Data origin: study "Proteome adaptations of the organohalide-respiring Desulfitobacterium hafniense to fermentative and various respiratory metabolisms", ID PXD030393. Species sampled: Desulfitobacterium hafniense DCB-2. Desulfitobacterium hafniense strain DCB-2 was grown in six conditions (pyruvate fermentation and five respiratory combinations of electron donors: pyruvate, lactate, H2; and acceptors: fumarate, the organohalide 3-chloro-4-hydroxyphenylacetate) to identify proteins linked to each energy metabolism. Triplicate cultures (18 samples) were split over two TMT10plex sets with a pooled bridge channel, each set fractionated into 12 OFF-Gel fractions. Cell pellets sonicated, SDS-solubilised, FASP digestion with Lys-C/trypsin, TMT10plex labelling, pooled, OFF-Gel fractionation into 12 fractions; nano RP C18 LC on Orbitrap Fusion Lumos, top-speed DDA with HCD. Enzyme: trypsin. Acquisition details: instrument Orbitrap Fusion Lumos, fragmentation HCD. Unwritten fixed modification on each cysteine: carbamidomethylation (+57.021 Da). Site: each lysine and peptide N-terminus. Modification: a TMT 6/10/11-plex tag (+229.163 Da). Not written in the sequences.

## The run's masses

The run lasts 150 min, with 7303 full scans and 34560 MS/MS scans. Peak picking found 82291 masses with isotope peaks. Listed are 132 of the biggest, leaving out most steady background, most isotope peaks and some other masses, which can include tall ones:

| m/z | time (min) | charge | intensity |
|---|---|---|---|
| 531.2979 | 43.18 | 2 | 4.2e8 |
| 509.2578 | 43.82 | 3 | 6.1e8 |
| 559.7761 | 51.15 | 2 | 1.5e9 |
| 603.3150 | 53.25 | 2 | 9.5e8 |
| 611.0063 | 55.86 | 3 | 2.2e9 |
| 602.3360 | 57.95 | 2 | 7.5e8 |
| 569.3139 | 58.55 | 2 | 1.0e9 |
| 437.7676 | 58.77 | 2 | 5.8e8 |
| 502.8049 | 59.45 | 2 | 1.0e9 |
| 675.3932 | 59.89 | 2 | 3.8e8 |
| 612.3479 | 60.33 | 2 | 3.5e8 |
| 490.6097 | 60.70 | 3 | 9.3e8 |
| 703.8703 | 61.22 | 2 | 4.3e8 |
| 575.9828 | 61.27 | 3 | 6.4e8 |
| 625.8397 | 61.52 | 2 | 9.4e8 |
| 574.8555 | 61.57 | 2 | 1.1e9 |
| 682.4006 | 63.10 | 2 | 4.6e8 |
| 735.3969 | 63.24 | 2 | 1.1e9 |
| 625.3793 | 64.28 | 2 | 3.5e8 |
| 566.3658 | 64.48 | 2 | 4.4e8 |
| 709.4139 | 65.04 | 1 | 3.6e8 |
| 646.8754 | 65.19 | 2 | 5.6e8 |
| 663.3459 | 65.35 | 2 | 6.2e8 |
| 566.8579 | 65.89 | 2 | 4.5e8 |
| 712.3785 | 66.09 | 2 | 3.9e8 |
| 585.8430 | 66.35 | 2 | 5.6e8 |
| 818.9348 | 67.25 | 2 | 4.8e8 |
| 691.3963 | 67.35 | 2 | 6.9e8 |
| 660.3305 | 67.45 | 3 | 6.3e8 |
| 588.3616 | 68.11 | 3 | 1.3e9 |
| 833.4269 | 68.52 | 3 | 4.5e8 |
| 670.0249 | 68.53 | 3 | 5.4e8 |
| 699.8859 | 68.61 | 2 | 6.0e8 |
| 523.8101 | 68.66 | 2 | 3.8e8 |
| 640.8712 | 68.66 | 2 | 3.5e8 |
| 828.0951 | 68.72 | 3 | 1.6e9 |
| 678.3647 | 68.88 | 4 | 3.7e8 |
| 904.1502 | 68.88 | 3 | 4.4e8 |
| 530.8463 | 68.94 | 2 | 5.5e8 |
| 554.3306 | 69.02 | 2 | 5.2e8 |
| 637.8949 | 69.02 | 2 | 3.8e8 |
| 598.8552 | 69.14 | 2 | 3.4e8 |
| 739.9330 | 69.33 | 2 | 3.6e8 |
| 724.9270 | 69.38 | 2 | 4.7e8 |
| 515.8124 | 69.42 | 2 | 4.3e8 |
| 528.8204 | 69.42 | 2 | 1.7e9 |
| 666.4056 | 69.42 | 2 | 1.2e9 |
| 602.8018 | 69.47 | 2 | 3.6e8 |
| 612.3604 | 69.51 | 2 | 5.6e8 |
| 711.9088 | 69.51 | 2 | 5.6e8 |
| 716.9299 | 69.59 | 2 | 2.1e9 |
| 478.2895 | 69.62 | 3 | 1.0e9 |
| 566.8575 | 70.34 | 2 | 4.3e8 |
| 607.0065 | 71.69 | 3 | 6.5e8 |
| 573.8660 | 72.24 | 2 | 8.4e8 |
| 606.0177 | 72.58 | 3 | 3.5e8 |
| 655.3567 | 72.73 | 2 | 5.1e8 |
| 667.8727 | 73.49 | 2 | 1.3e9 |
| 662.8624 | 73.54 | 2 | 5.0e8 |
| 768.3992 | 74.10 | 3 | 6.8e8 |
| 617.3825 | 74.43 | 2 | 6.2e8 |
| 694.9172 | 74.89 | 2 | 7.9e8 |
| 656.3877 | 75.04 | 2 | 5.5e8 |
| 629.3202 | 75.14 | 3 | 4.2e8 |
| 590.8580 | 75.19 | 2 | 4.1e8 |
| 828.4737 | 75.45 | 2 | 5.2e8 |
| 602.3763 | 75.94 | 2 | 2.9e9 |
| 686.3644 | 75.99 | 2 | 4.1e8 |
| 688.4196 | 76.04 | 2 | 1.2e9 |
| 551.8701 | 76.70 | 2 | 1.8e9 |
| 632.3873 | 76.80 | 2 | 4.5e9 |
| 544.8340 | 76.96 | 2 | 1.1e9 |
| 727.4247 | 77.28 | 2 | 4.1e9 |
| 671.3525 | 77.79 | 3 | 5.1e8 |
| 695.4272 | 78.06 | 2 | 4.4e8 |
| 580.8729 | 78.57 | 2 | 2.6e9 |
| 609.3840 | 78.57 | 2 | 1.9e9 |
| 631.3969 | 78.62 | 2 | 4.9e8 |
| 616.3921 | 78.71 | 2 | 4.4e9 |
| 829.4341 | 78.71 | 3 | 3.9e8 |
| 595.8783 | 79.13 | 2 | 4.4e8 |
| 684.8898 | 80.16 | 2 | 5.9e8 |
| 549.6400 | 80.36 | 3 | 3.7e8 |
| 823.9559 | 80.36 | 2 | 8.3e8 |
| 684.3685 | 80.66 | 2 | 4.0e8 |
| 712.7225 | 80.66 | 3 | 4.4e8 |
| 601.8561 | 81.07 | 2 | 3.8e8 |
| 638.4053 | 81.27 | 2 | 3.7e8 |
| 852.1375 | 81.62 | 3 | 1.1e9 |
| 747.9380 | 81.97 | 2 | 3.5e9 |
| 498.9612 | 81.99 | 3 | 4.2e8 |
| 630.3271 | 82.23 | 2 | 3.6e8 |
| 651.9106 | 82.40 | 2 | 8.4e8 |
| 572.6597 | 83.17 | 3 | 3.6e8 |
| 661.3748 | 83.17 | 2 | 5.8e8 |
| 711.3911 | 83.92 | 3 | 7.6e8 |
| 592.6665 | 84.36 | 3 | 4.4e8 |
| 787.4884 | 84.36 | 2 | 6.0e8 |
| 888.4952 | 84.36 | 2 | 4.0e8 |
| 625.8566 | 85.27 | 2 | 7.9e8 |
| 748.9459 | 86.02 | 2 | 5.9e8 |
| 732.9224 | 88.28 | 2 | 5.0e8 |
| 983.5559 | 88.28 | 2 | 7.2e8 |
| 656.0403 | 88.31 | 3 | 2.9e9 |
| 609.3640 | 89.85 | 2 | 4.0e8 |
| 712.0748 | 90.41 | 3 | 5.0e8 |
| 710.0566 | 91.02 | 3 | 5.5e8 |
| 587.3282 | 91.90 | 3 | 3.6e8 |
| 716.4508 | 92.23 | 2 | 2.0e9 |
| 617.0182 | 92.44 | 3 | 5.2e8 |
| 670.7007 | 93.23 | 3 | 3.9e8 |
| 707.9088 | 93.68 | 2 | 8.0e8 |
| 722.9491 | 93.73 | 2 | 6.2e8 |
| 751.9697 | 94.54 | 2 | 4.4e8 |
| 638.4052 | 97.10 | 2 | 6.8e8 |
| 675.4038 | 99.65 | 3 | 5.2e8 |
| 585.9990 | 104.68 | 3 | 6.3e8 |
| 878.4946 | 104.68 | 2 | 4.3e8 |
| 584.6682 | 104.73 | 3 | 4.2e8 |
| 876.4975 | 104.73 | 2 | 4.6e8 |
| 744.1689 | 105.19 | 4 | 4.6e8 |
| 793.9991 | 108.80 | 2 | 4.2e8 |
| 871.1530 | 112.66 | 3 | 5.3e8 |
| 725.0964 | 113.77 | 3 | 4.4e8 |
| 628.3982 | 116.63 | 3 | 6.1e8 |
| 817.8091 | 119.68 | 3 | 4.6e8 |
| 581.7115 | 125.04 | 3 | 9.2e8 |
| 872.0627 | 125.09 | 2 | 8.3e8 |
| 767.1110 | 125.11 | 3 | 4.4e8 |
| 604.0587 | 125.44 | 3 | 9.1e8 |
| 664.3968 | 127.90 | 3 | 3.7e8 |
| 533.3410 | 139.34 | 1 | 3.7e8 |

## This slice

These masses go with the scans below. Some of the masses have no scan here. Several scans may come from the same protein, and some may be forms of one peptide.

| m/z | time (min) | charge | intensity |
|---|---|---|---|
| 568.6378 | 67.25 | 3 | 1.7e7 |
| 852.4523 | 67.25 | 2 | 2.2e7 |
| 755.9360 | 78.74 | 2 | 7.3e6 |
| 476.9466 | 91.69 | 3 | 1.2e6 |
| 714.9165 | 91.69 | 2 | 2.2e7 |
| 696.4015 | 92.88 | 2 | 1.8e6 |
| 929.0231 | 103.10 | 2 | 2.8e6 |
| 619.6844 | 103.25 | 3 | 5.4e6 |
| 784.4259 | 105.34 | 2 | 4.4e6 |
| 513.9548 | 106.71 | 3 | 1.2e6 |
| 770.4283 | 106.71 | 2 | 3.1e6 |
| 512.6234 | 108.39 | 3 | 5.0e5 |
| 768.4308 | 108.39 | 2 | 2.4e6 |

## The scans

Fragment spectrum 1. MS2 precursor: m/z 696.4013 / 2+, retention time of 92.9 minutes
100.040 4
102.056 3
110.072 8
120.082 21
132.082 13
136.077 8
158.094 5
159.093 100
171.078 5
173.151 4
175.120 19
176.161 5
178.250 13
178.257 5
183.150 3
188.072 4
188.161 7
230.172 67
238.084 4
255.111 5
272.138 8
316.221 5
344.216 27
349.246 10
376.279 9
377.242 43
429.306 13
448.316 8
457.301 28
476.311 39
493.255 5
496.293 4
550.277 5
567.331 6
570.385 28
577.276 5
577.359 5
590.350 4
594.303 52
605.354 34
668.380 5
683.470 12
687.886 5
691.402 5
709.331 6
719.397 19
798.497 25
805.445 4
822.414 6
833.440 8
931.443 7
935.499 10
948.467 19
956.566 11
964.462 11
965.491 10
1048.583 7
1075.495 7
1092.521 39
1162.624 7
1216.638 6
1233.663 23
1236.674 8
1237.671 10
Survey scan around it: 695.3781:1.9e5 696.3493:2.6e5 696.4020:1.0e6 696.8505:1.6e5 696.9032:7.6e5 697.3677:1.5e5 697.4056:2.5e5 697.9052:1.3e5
Fragment ions:
y1 +R	175.120
y4 +GFN	493.255
y5 +T	594.303
y6 +D	709.331
y7 +I	822.414
y8 +L	935.499
y9 +L	1048.583
b1 +N	344.216
b2 +L	457.301
b3 +L	570.385
b4 +I	683.470
b5 +D	798.497
b7 +TG	956.566
y1-NH3	158.094
y2-NH3	272.138
y5-NH3	577.276
a1	316.221
a2	429.306
p-NH3++	687.886
immonium F	120.082
intact tag	230.172
Assignment: NLLIDTGFNR, high
Protein: Beta-lactamase domain protein (Dhaf_4704, B8FXU8)

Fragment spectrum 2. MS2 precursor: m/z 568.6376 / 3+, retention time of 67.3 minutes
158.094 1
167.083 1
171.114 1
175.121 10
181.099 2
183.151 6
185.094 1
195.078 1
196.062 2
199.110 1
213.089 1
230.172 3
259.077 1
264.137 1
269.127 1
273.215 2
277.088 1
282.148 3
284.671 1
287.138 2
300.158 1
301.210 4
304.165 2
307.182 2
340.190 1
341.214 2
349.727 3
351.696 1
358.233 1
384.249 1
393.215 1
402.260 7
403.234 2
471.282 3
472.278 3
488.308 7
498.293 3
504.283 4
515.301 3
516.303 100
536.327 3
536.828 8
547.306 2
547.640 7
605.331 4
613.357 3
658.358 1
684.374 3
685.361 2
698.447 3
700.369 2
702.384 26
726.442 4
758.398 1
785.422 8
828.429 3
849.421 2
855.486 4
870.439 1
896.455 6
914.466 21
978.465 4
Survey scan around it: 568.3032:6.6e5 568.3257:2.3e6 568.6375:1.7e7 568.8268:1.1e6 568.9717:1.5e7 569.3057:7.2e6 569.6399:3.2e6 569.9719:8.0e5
Fragment ions:
y1 +R	175.121
y2 +E	304.165
y3 +V	403.234
y4 +T	504.283
y5 +T	605.331
y6 +P	702.384
y6++	351.696
y7 +M(ox)	849.421
y8 +E	978.465
b1 +A	301.210
b2 +T	402.260
b3 +N	516.303
b4 +P	613.357
b5 +I	726.442
b6 +E	855.486
y1-NH3	158.094
y2-NH3	287.138
y6-H2O	684.374
y6-NH3	685.361
y7-CH4SO	785.422
y8-CH4SO	914.466
b2-H2O	384.249
b3-H2O	498.293
a1	273.215
a3	488.308
a5	698.447
p-CH4SO+++	547.306
internal PT-CO	171.114
internal PT-H2O	181.099
internal PT	199.110
internal EM(ox)-H2O	259.077
internal EM(ox)	277.088
internal PTT-H2O	282.148
internal PTT	300.158
internal PIE	340.190
intact tag	230.172
Assignment: ATNPIEM(ox)PTTVER, high
Protein: Cysteine-rich domain-containing protein (Dhaf_2911, B8FYL1)

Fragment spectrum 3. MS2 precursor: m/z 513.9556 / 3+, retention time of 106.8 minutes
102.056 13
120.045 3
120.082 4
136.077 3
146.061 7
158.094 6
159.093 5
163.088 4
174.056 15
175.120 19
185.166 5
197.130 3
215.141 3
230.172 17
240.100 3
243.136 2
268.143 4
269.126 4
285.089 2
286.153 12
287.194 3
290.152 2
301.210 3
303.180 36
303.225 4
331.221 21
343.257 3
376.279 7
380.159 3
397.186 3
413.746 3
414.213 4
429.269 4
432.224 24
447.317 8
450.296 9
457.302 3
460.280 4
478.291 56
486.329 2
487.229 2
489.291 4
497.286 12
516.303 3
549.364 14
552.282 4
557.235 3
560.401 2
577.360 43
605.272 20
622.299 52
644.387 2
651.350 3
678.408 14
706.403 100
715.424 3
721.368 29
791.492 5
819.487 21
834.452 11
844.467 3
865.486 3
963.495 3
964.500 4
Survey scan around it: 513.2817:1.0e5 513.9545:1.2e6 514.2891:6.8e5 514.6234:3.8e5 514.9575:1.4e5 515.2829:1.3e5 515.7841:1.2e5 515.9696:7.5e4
Fragment ions:
y1 +R	175.120
y2 +Q	303.180
y3 +E	432.224
y4 +W(kyn)	622.299
y5 +V	721.368
y6 +L	834.452
y7 +E	963.495
b1 +T	331.221
b2 +F	478.291
b3 +V	577.360
b4 +E	706.403
b5 +L	819.487
y1-NH3	158.094
y2-NH3	286.153
y3-H2O	414.213
y4-NH3	605.272
b2-H2O	460.280
a1	303.225
a2	450.296
a3	549.364
a4	678.408
a5	791.492
internal EL-CO	215.141
internal EL	243.136
internal VW(kyn)	290.152
immonium E	102.056
immonium F	120.082
immonium W	159.093
intact tag	230.172
y7 13C	964.500
Assignment: TFVELVW(kyn)EQR, fairly high
Protein: Cysteine-rich domain-containing protein (Dhaf_2911, B8FYL1)

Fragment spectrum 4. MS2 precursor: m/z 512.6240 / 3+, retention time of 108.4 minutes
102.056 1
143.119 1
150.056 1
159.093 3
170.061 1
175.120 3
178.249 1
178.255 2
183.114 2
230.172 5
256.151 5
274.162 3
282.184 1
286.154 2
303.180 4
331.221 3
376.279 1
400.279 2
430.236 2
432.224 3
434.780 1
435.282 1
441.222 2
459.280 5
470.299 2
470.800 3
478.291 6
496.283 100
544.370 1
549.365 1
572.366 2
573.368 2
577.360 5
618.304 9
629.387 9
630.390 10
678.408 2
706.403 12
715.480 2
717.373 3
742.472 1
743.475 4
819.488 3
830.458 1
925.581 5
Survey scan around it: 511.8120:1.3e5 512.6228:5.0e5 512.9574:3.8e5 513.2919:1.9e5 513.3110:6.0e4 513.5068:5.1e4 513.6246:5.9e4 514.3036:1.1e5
Against scan 3, this peptide measures about 3.99 Da lighter. Shared peaks include that scan's b1, b2, b3, b4, b5, y1, y2 and y3. Moved by the same mass: scan 3's y4 to 618.304, y5 to 717.373, y6 to 830.458.
Fragment ions:
y1 +R	175.120
y2 +Q	303.180
y3 +E	432.224
y4 +W	618.304
y5 +V	717.373
y6 +L	830.458
b1 +T	331.221
b2 +F	478.291
b3 +V	577.360
b4 +E	706.403
b5 +L	819.488
y2-NH3	286.154
a3	549.365
a4	678.408
immonium E	102.056
immonium W	159.093
intact tag	230.172
Assignment: TFVELVWEQR, high
Protein: Cysteine-rich domain-containing protein (Dhaf_2911, B8FYL1)

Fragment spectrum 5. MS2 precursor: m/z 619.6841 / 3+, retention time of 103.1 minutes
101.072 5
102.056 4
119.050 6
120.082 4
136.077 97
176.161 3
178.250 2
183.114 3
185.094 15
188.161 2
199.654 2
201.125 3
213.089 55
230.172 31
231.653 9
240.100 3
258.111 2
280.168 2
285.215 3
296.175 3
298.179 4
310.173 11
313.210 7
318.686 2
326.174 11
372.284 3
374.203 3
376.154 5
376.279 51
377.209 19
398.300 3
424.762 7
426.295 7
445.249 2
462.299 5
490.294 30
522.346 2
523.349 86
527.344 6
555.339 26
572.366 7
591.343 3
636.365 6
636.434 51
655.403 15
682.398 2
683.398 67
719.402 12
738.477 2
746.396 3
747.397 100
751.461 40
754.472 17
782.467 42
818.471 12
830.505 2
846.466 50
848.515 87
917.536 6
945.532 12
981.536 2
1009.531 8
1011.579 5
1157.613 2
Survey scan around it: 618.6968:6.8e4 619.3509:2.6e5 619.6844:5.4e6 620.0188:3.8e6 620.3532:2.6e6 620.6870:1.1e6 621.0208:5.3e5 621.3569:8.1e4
Fragment ions:
y1 +K	376.279
y2 +F	523.349
y3 +I	636.434
y4 +D	751.461
y5 +P	848.515
y5++	424.762
y6 +Y	1011.579
b1 +M(ox)	377.209
b2 +I	490.294
b4 +EQ	747.397
b5 +V	846.466
b6 +Y	1009.531
y5-H2O	830.505
b2-CH4SO	426.295
b3-CH4SO	555.339
b4-CH4SO	683.398
b5-CH4SO	782.467
b6-CH4SO	945.532
b8-CH4SO	1157.613
a2	462.299
a3	591.343
a4	719.402
a5	818.471
a6	981.536
internal PD-CO	185.094
internal PD	213.089
internal EQ-H2O	240.100
internal EQ	258.111
internal PDI	326.174
internal YPD	376.154
immonium Q	101.072
immonium E	102.056
immonium F	120.082
immonium Y	136.077
intact tag	230.172
Assignment: M(ox)IEQVYPDIFK, high
Protein: Beta-lactamase domain protein (Dhaf_4704, B8FXU8)

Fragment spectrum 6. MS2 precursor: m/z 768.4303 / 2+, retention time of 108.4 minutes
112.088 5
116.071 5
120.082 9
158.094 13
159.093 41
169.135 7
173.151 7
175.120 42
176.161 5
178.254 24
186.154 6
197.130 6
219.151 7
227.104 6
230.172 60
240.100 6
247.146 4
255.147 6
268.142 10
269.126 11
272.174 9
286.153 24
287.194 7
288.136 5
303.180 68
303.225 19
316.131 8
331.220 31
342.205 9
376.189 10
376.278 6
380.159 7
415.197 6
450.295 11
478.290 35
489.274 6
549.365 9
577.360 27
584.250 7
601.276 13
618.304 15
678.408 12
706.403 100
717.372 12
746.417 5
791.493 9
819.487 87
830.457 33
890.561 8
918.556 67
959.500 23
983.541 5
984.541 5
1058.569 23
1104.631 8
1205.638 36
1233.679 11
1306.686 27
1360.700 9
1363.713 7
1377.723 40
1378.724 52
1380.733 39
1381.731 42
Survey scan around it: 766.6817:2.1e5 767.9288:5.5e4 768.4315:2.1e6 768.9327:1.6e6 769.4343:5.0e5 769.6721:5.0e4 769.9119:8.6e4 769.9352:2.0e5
Same neutral mass as scan 4, at another charge and at about the same time. Shared peaks include that scan's b3, b4, b5, y1, y2, y4, y5 and y6.
Fragment ions:
y1 +R	175.120
y2 +Q	303.180
y4 +WE	618.304
y5 +V	717.372
y6 +L	830.457
y7 +E	959.500
y8 +V	1058.569
y9 +F	1205.638
b1 +T	331.220
b2 +F	478.290
b3 +V	577.360
b4 +E	706.403
b5 +L	819.487
b6 +V	918.556
b7 +W	1104.631
b8 +E	1233.679
y1-NH3	158.094
y2-NH3	286.153
y3-NH3	415.197
y4-NH3	601.276
a1	303.225
a2	450.295
a3	549.365
a4	678.408
a5	791.493
a6	890.561
internal FV-CO	219.151
internal FV	247.146
internal WE-CO	288.136
internal WE	316.131
internal VEL	342.205
internal FVE	376.189
internal FVEL	489.274
immonium R-NH3	112.088
immonium F	120.082
immonium W	159.093
intact tag	230.172
Assignment: TFVELVWEQR, high
Protein: Cysteine-rich domain-containing protein (Dhaf_2911, B8FYL1)

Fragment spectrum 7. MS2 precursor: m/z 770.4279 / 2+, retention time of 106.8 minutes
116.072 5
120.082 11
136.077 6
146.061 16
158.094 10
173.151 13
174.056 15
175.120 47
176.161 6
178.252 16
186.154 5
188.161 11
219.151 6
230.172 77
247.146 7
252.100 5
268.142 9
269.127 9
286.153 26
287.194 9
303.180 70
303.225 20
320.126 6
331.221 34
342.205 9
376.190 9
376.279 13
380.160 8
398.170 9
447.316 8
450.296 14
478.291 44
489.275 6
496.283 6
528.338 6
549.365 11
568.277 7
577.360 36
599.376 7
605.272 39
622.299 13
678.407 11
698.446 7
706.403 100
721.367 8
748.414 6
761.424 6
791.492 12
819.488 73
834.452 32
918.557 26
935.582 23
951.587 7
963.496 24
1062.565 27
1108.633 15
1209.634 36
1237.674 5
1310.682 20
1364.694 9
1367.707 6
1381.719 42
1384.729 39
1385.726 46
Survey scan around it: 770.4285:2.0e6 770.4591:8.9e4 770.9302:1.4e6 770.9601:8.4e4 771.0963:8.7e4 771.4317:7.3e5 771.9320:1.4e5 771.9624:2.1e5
Same neutral mass as scan 3, at another charge and at about the same time. The peaks in common include scan 3's b4, b5, y1, y2, y4, y5, y6 and y7.
Fragment ions:
y1 +R	175.120
y2 +Q	303.180
y4 +W(kyn)E	622.299
y5 +V	721.367
y6 +L	834.452
y7 +E	963.496
y8 +V	1062.565
y9 +F	1209.634
b1 +T	331.221
b2 +F	478.291
b3 +V	577.360
b4 +E	706.403
b5 +L	819.488
b6 +V	918.557
b7 +W(kyn)	1108.633
b8 +E	1237.674
y1-NH3	158.094
y2-NH3	286.153
y4-NH3	605.272
a1	303.225
a2	450.296
a3	549.365
a4	678.407
a5	791.492
p-H2O++	761.424
internal FV-CO	219.151
internal FV	247.146
internal W(kyn)E	320.126
internal VEL	342.205
internal FVE	376.190
internal FVEL	489.275
immonium F	120.082
intact tag	230.172
Assignment: TFVELVW(kyn)EQR, fairly high
Protein: Cysteine-rich domain-containing protein (Dhaf_2911, B8FYL1)

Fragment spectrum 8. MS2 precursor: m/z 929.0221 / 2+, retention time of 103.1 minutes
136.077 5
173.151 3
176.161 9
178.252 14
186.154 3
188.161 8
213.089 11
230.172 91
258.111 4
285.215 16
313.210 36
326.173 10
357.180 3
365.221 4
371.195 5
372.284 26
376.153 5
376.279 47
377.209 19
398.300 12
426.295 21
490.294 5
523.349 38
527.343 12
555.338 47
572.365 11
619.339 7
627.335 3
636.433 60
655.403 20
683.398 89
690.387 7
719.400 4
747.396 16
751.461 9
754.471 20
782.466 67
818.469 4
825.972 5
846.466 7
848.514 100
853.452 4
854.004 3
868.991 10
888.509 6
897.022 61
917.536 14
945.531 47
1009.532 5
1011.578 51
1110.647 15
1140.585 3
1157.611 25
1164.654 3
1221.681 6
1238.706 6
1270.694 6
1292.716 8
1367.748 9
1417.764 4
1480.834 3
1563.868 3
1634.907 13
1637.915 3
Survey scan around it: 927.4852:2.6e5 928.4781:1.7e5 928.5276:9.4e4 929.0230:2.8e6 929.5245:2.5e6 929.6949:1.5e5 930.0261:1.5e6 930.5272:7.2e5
Same neutral mass as scan 5, at another charge and at about the same time. Recurring here: scan 5's b5, b6, y1, y2, y3, y4, y5 and y6.
Fragment ions:
y1 +K	376.279
y2 +F	523.349
y3 +I	636.433
y4 +D	751.461
y5 +P	848.514
y6 +Y	1011.578
y7 +V	1110.647
y8 +Q	1238.706
y9 +E	1367.748
y10 +I	1480.834
b1 +M(ox)	377.209
b2 +I	490.294
b3 +E	619.339
b4 +Q	747.396
b5 +V	846.466
b6 +Y	1009.532
y8-NH3	1221.681
b2-CH4SO	426.295
b3-CH4SO	555.338
b4-CH4SO	683.398
b5-CH4SO	782.466
b6-CH4SO	945.531
b8-CH4SO	1157.611
b9-CH4SO	1270.694
b10-CH4SO	1417.764
a4	719.400
a5	818.469
p-CH4SO++	897.022
internal PDI	326.173
internal EQV	357.180
internal IEQ	371.195
internal YPD	376.153
immonium Y	136.077
intact tag	230.172
Assignment: M(ox)IEQVYPDIFK, high
Protein: Beta-lactamase domain protein (Dhaf_4704, B8FXU8)

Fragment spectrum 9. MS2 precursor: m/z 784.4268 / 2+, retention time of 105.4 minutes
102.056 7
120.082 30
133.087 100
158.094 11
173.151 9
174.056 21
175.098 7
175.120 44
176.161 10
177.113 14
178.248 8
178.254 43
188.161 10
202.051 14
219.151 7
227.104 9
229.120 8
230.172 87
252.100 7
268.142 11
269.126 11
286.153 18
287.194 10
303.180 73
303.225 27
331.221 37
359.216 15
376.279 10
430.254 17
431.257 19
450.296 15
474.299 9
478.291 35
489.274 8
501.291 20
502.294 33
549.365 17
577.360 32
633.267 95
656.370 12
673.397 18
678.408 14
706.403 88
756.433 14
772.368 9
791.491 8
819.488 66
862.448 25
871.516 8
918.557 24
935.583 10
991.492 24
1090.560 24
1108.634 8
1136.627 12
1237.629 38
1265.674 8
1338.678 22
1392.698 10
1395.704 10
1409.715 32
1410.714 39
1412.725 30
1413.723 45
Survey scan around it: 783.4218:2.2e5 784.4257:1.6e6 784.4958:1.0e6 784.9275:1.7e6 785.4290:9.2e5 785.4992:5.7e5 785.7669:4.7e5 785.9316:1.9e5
Compared with scan 4, the neutral mass is about 31.99 Da heavier. Recurring here: that scan's b1, b2, b3, b4, b5, y1 and y2. Shifted by that mass: scan 4's y6 to 862.448.
Fragment ions:
y1 +R	175.120
y2 +Q	303.180
y6	862.448
y7 +E	991.492
y8 +V	1090.560
y9 +F	1237.629
b1 +T	331.221
b2 +F	478.291
b3 +V	577.360
b4 +E	706.403
b5 +L	819.488
b6 +V	918.557
b7 +W(diox)	1136.627
b8 +E	1265.674
y1-NH3	158.094
y2-NH3	286.153
y4-NH3	633.267
a1	303.225
a2	450.296
a3	549.365
a4	678.408
a5	791.491
a7	1108.634
internal VE	229.120
internal FVEL	489.274
immonium E	102.056
immonium F	120.082
intact tag	230.172
Assignment: TFVELVW(diox)EQR, fairly high
Protein: Cysteine-rich domain-containing protein (Dhaf_2911, B8FYL1)

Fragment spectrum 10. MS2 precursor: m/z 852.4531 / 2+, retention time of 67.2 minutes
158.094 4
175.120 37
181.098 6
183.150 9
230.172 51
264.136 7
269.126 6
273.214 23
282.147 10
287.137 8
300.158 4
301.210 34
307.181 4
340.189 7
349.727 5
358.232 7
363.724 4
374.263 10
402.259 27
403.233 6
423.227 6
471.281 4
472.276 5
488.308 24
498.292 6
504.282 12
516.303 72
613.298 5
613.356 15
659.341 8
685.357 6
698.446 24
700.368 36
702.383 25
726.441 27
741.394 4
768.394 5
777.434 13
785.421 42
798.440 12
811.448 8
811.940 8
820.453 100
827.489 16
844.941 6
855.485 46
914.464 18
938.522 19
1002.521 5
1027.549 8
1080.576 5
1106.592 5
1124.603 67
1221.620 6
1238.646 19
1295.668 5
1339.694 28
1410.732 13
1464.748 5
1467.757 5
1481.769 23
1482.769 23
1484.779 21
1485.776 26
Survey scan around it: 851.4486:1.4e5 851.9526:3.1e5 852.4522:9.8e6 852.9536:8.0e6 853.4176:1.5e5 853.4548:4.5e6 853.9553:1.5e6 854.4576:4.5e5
The same neutral mass as scan 2, in a different charge state and at about the same time. The peaks in common include scan 2's b3, b4, b5, b6, y1, y3, y4 and y6.
Fragment ions:
y1 +R	175.120
y3 +VE	403.233
y4 +T	504.282
y6 +PT	702.383
b1 +A	301.210
b2 +T	402.259
b3 +N	516.303
b4 +P	613.356
b5 +I	726.441
b6 +E	855.485
b7 +M(ox)	1002.521
y1-NH3	158.094
y2-NH3	287.137
y6-NH3	685.357
y7-CH4SO	785.421
y8-CH4SO	914.464
y9-CH4SO	1027.549
y10-CH4SO	1124.603
y11-CH4SO	1238.646
y12-CH4SO	1339.694
b3-H2O	498.292
b7-CH4SO	938.522
a1	273.214
a2	374.263
a3	488.308
a5	698.446
a6	827.489
p-CH4SO++	820.453
internal PTT-H2O	282.147
internal PTT	300.158
internal PIE	340.189
intact tag	230.172
Assignment: ATNPIEM(ox)PTTVER, high
Protein: Cysteine-rich domain-containing protein (Dhaf_2911, B8FYL1)

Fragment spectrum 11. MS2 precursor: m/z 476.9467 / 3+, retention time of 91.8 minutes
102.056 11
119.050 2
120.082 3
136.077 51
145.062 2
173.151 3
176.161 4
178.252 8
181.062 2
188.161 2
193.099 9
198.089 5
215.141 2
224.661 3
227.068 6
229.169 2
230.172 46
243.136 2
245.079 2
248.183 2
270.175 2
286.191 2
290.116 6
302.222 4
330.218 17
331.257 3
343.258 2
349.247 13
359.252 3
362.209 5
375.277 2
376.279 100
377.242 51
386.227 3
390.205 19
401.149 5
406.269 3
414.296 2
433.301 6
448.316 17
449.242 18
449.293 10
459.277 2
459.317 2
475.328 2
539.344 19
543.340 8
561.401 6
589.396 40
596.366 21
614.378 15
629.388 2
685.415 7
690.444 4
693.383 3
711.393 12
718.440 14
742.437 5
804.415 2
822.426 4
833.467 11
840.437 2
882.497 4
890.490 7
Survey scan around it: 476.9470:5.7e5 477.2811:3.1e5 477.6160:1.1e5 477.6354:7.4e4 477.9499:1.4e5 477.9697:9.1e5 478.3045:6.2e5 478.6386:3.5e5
Fragment ions:
y1 +K	376.279
y2 +Y	539.344
y2++	270.175
y3 +G	596.366
y4 +D	711.393
y5 +E	840.437
b1 +F	377.242
b3 +VL	589.396
b4 +E	718.440
b5 +D	833.467
b6 +G	890.490
y1-NH3	359.252
y4-H2O	693.383
y5-H2O	822.426
a1	349.247
a2	448.316
a3	561.401
a4	690.444
internal LE-CO	215.141
internal ED-H2O	227.068
internal LE	243.136
internal ED	245.079
immonium E	102.056
immonium F	120.082
immonium Y	136.077
intact tag	230.172
Assignment: FVLEDGYK, high
Protein: Beta-lactamase domain protein (Dhaf_4704, B8FXU8)

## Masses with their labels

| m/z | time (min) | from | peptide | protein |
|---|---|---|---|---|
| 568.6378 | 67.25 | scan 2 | ATNPIEM(ox)PTTVER | Cysteine-rich domain-containing protein (B8FYL1) |
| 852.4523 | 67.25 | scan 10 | ATNPIEM(ox)PTTVER | Cysteine-rich domain-containing protein (B8FYL1) |
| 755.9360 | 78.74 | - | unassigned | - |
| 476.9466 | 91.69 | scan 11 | FVLEDGYK | Beta-lactamase domain protein (B8FXU8) |
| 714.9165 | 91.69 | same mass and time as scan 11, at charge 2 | FVLEDGYK | Beta-lactamase domain protein (B8FXU8) |
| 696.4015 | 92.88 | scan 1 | NLLIDTGFNR | Beta-lactamase domain protein (B8FXU8) |
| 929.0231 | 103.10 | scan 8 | M(ox)IEQVYPDIFK | Beta-lactamase domain protein (B8FXU8) |
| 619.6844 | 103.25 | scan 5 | M(ox)IEQVYPDIFK | Beta-lactamase domain protein (B8FXU8) |
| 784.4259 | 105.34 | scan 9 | TFVELVW(diox)EQR | Cysteine-rich domain-containing protein (B8FYL1) |
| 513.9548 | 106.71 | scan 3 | TFVELVW(kyn)EQR | Cysteine-rich domain-containing protein (B8FYL1) |
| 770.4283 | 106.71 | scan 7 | TFVELVW(kyn)EQR | Cysteine-rich domain-containing protein (B8FYL1) |
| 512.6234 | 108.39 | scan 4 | TFVELVWEQR | Cysteine-rich domain-containing protein (B8FYL1) |
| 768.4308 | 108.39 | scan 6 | TFVELVWEQR | Cysteine-rich domain-containing protein (B8FYL1) |

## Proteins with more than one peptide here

- Scans 1, 5, 8 and 11: 3 peptides of Beta-lactamase domain protein (Dhaf_4704, B8FXU8). These scans cover residues 1-11, 35-44 and 233-240 of its 325 residues.
- Scans 2, 3, 4, 6, 7, 9 and 10: 2 peptides of Cysteine-rich domain-containing protein (Dhaf_2911, B8FYL1). These scans cover residues 4-16 and 209-218 of its 339 residues.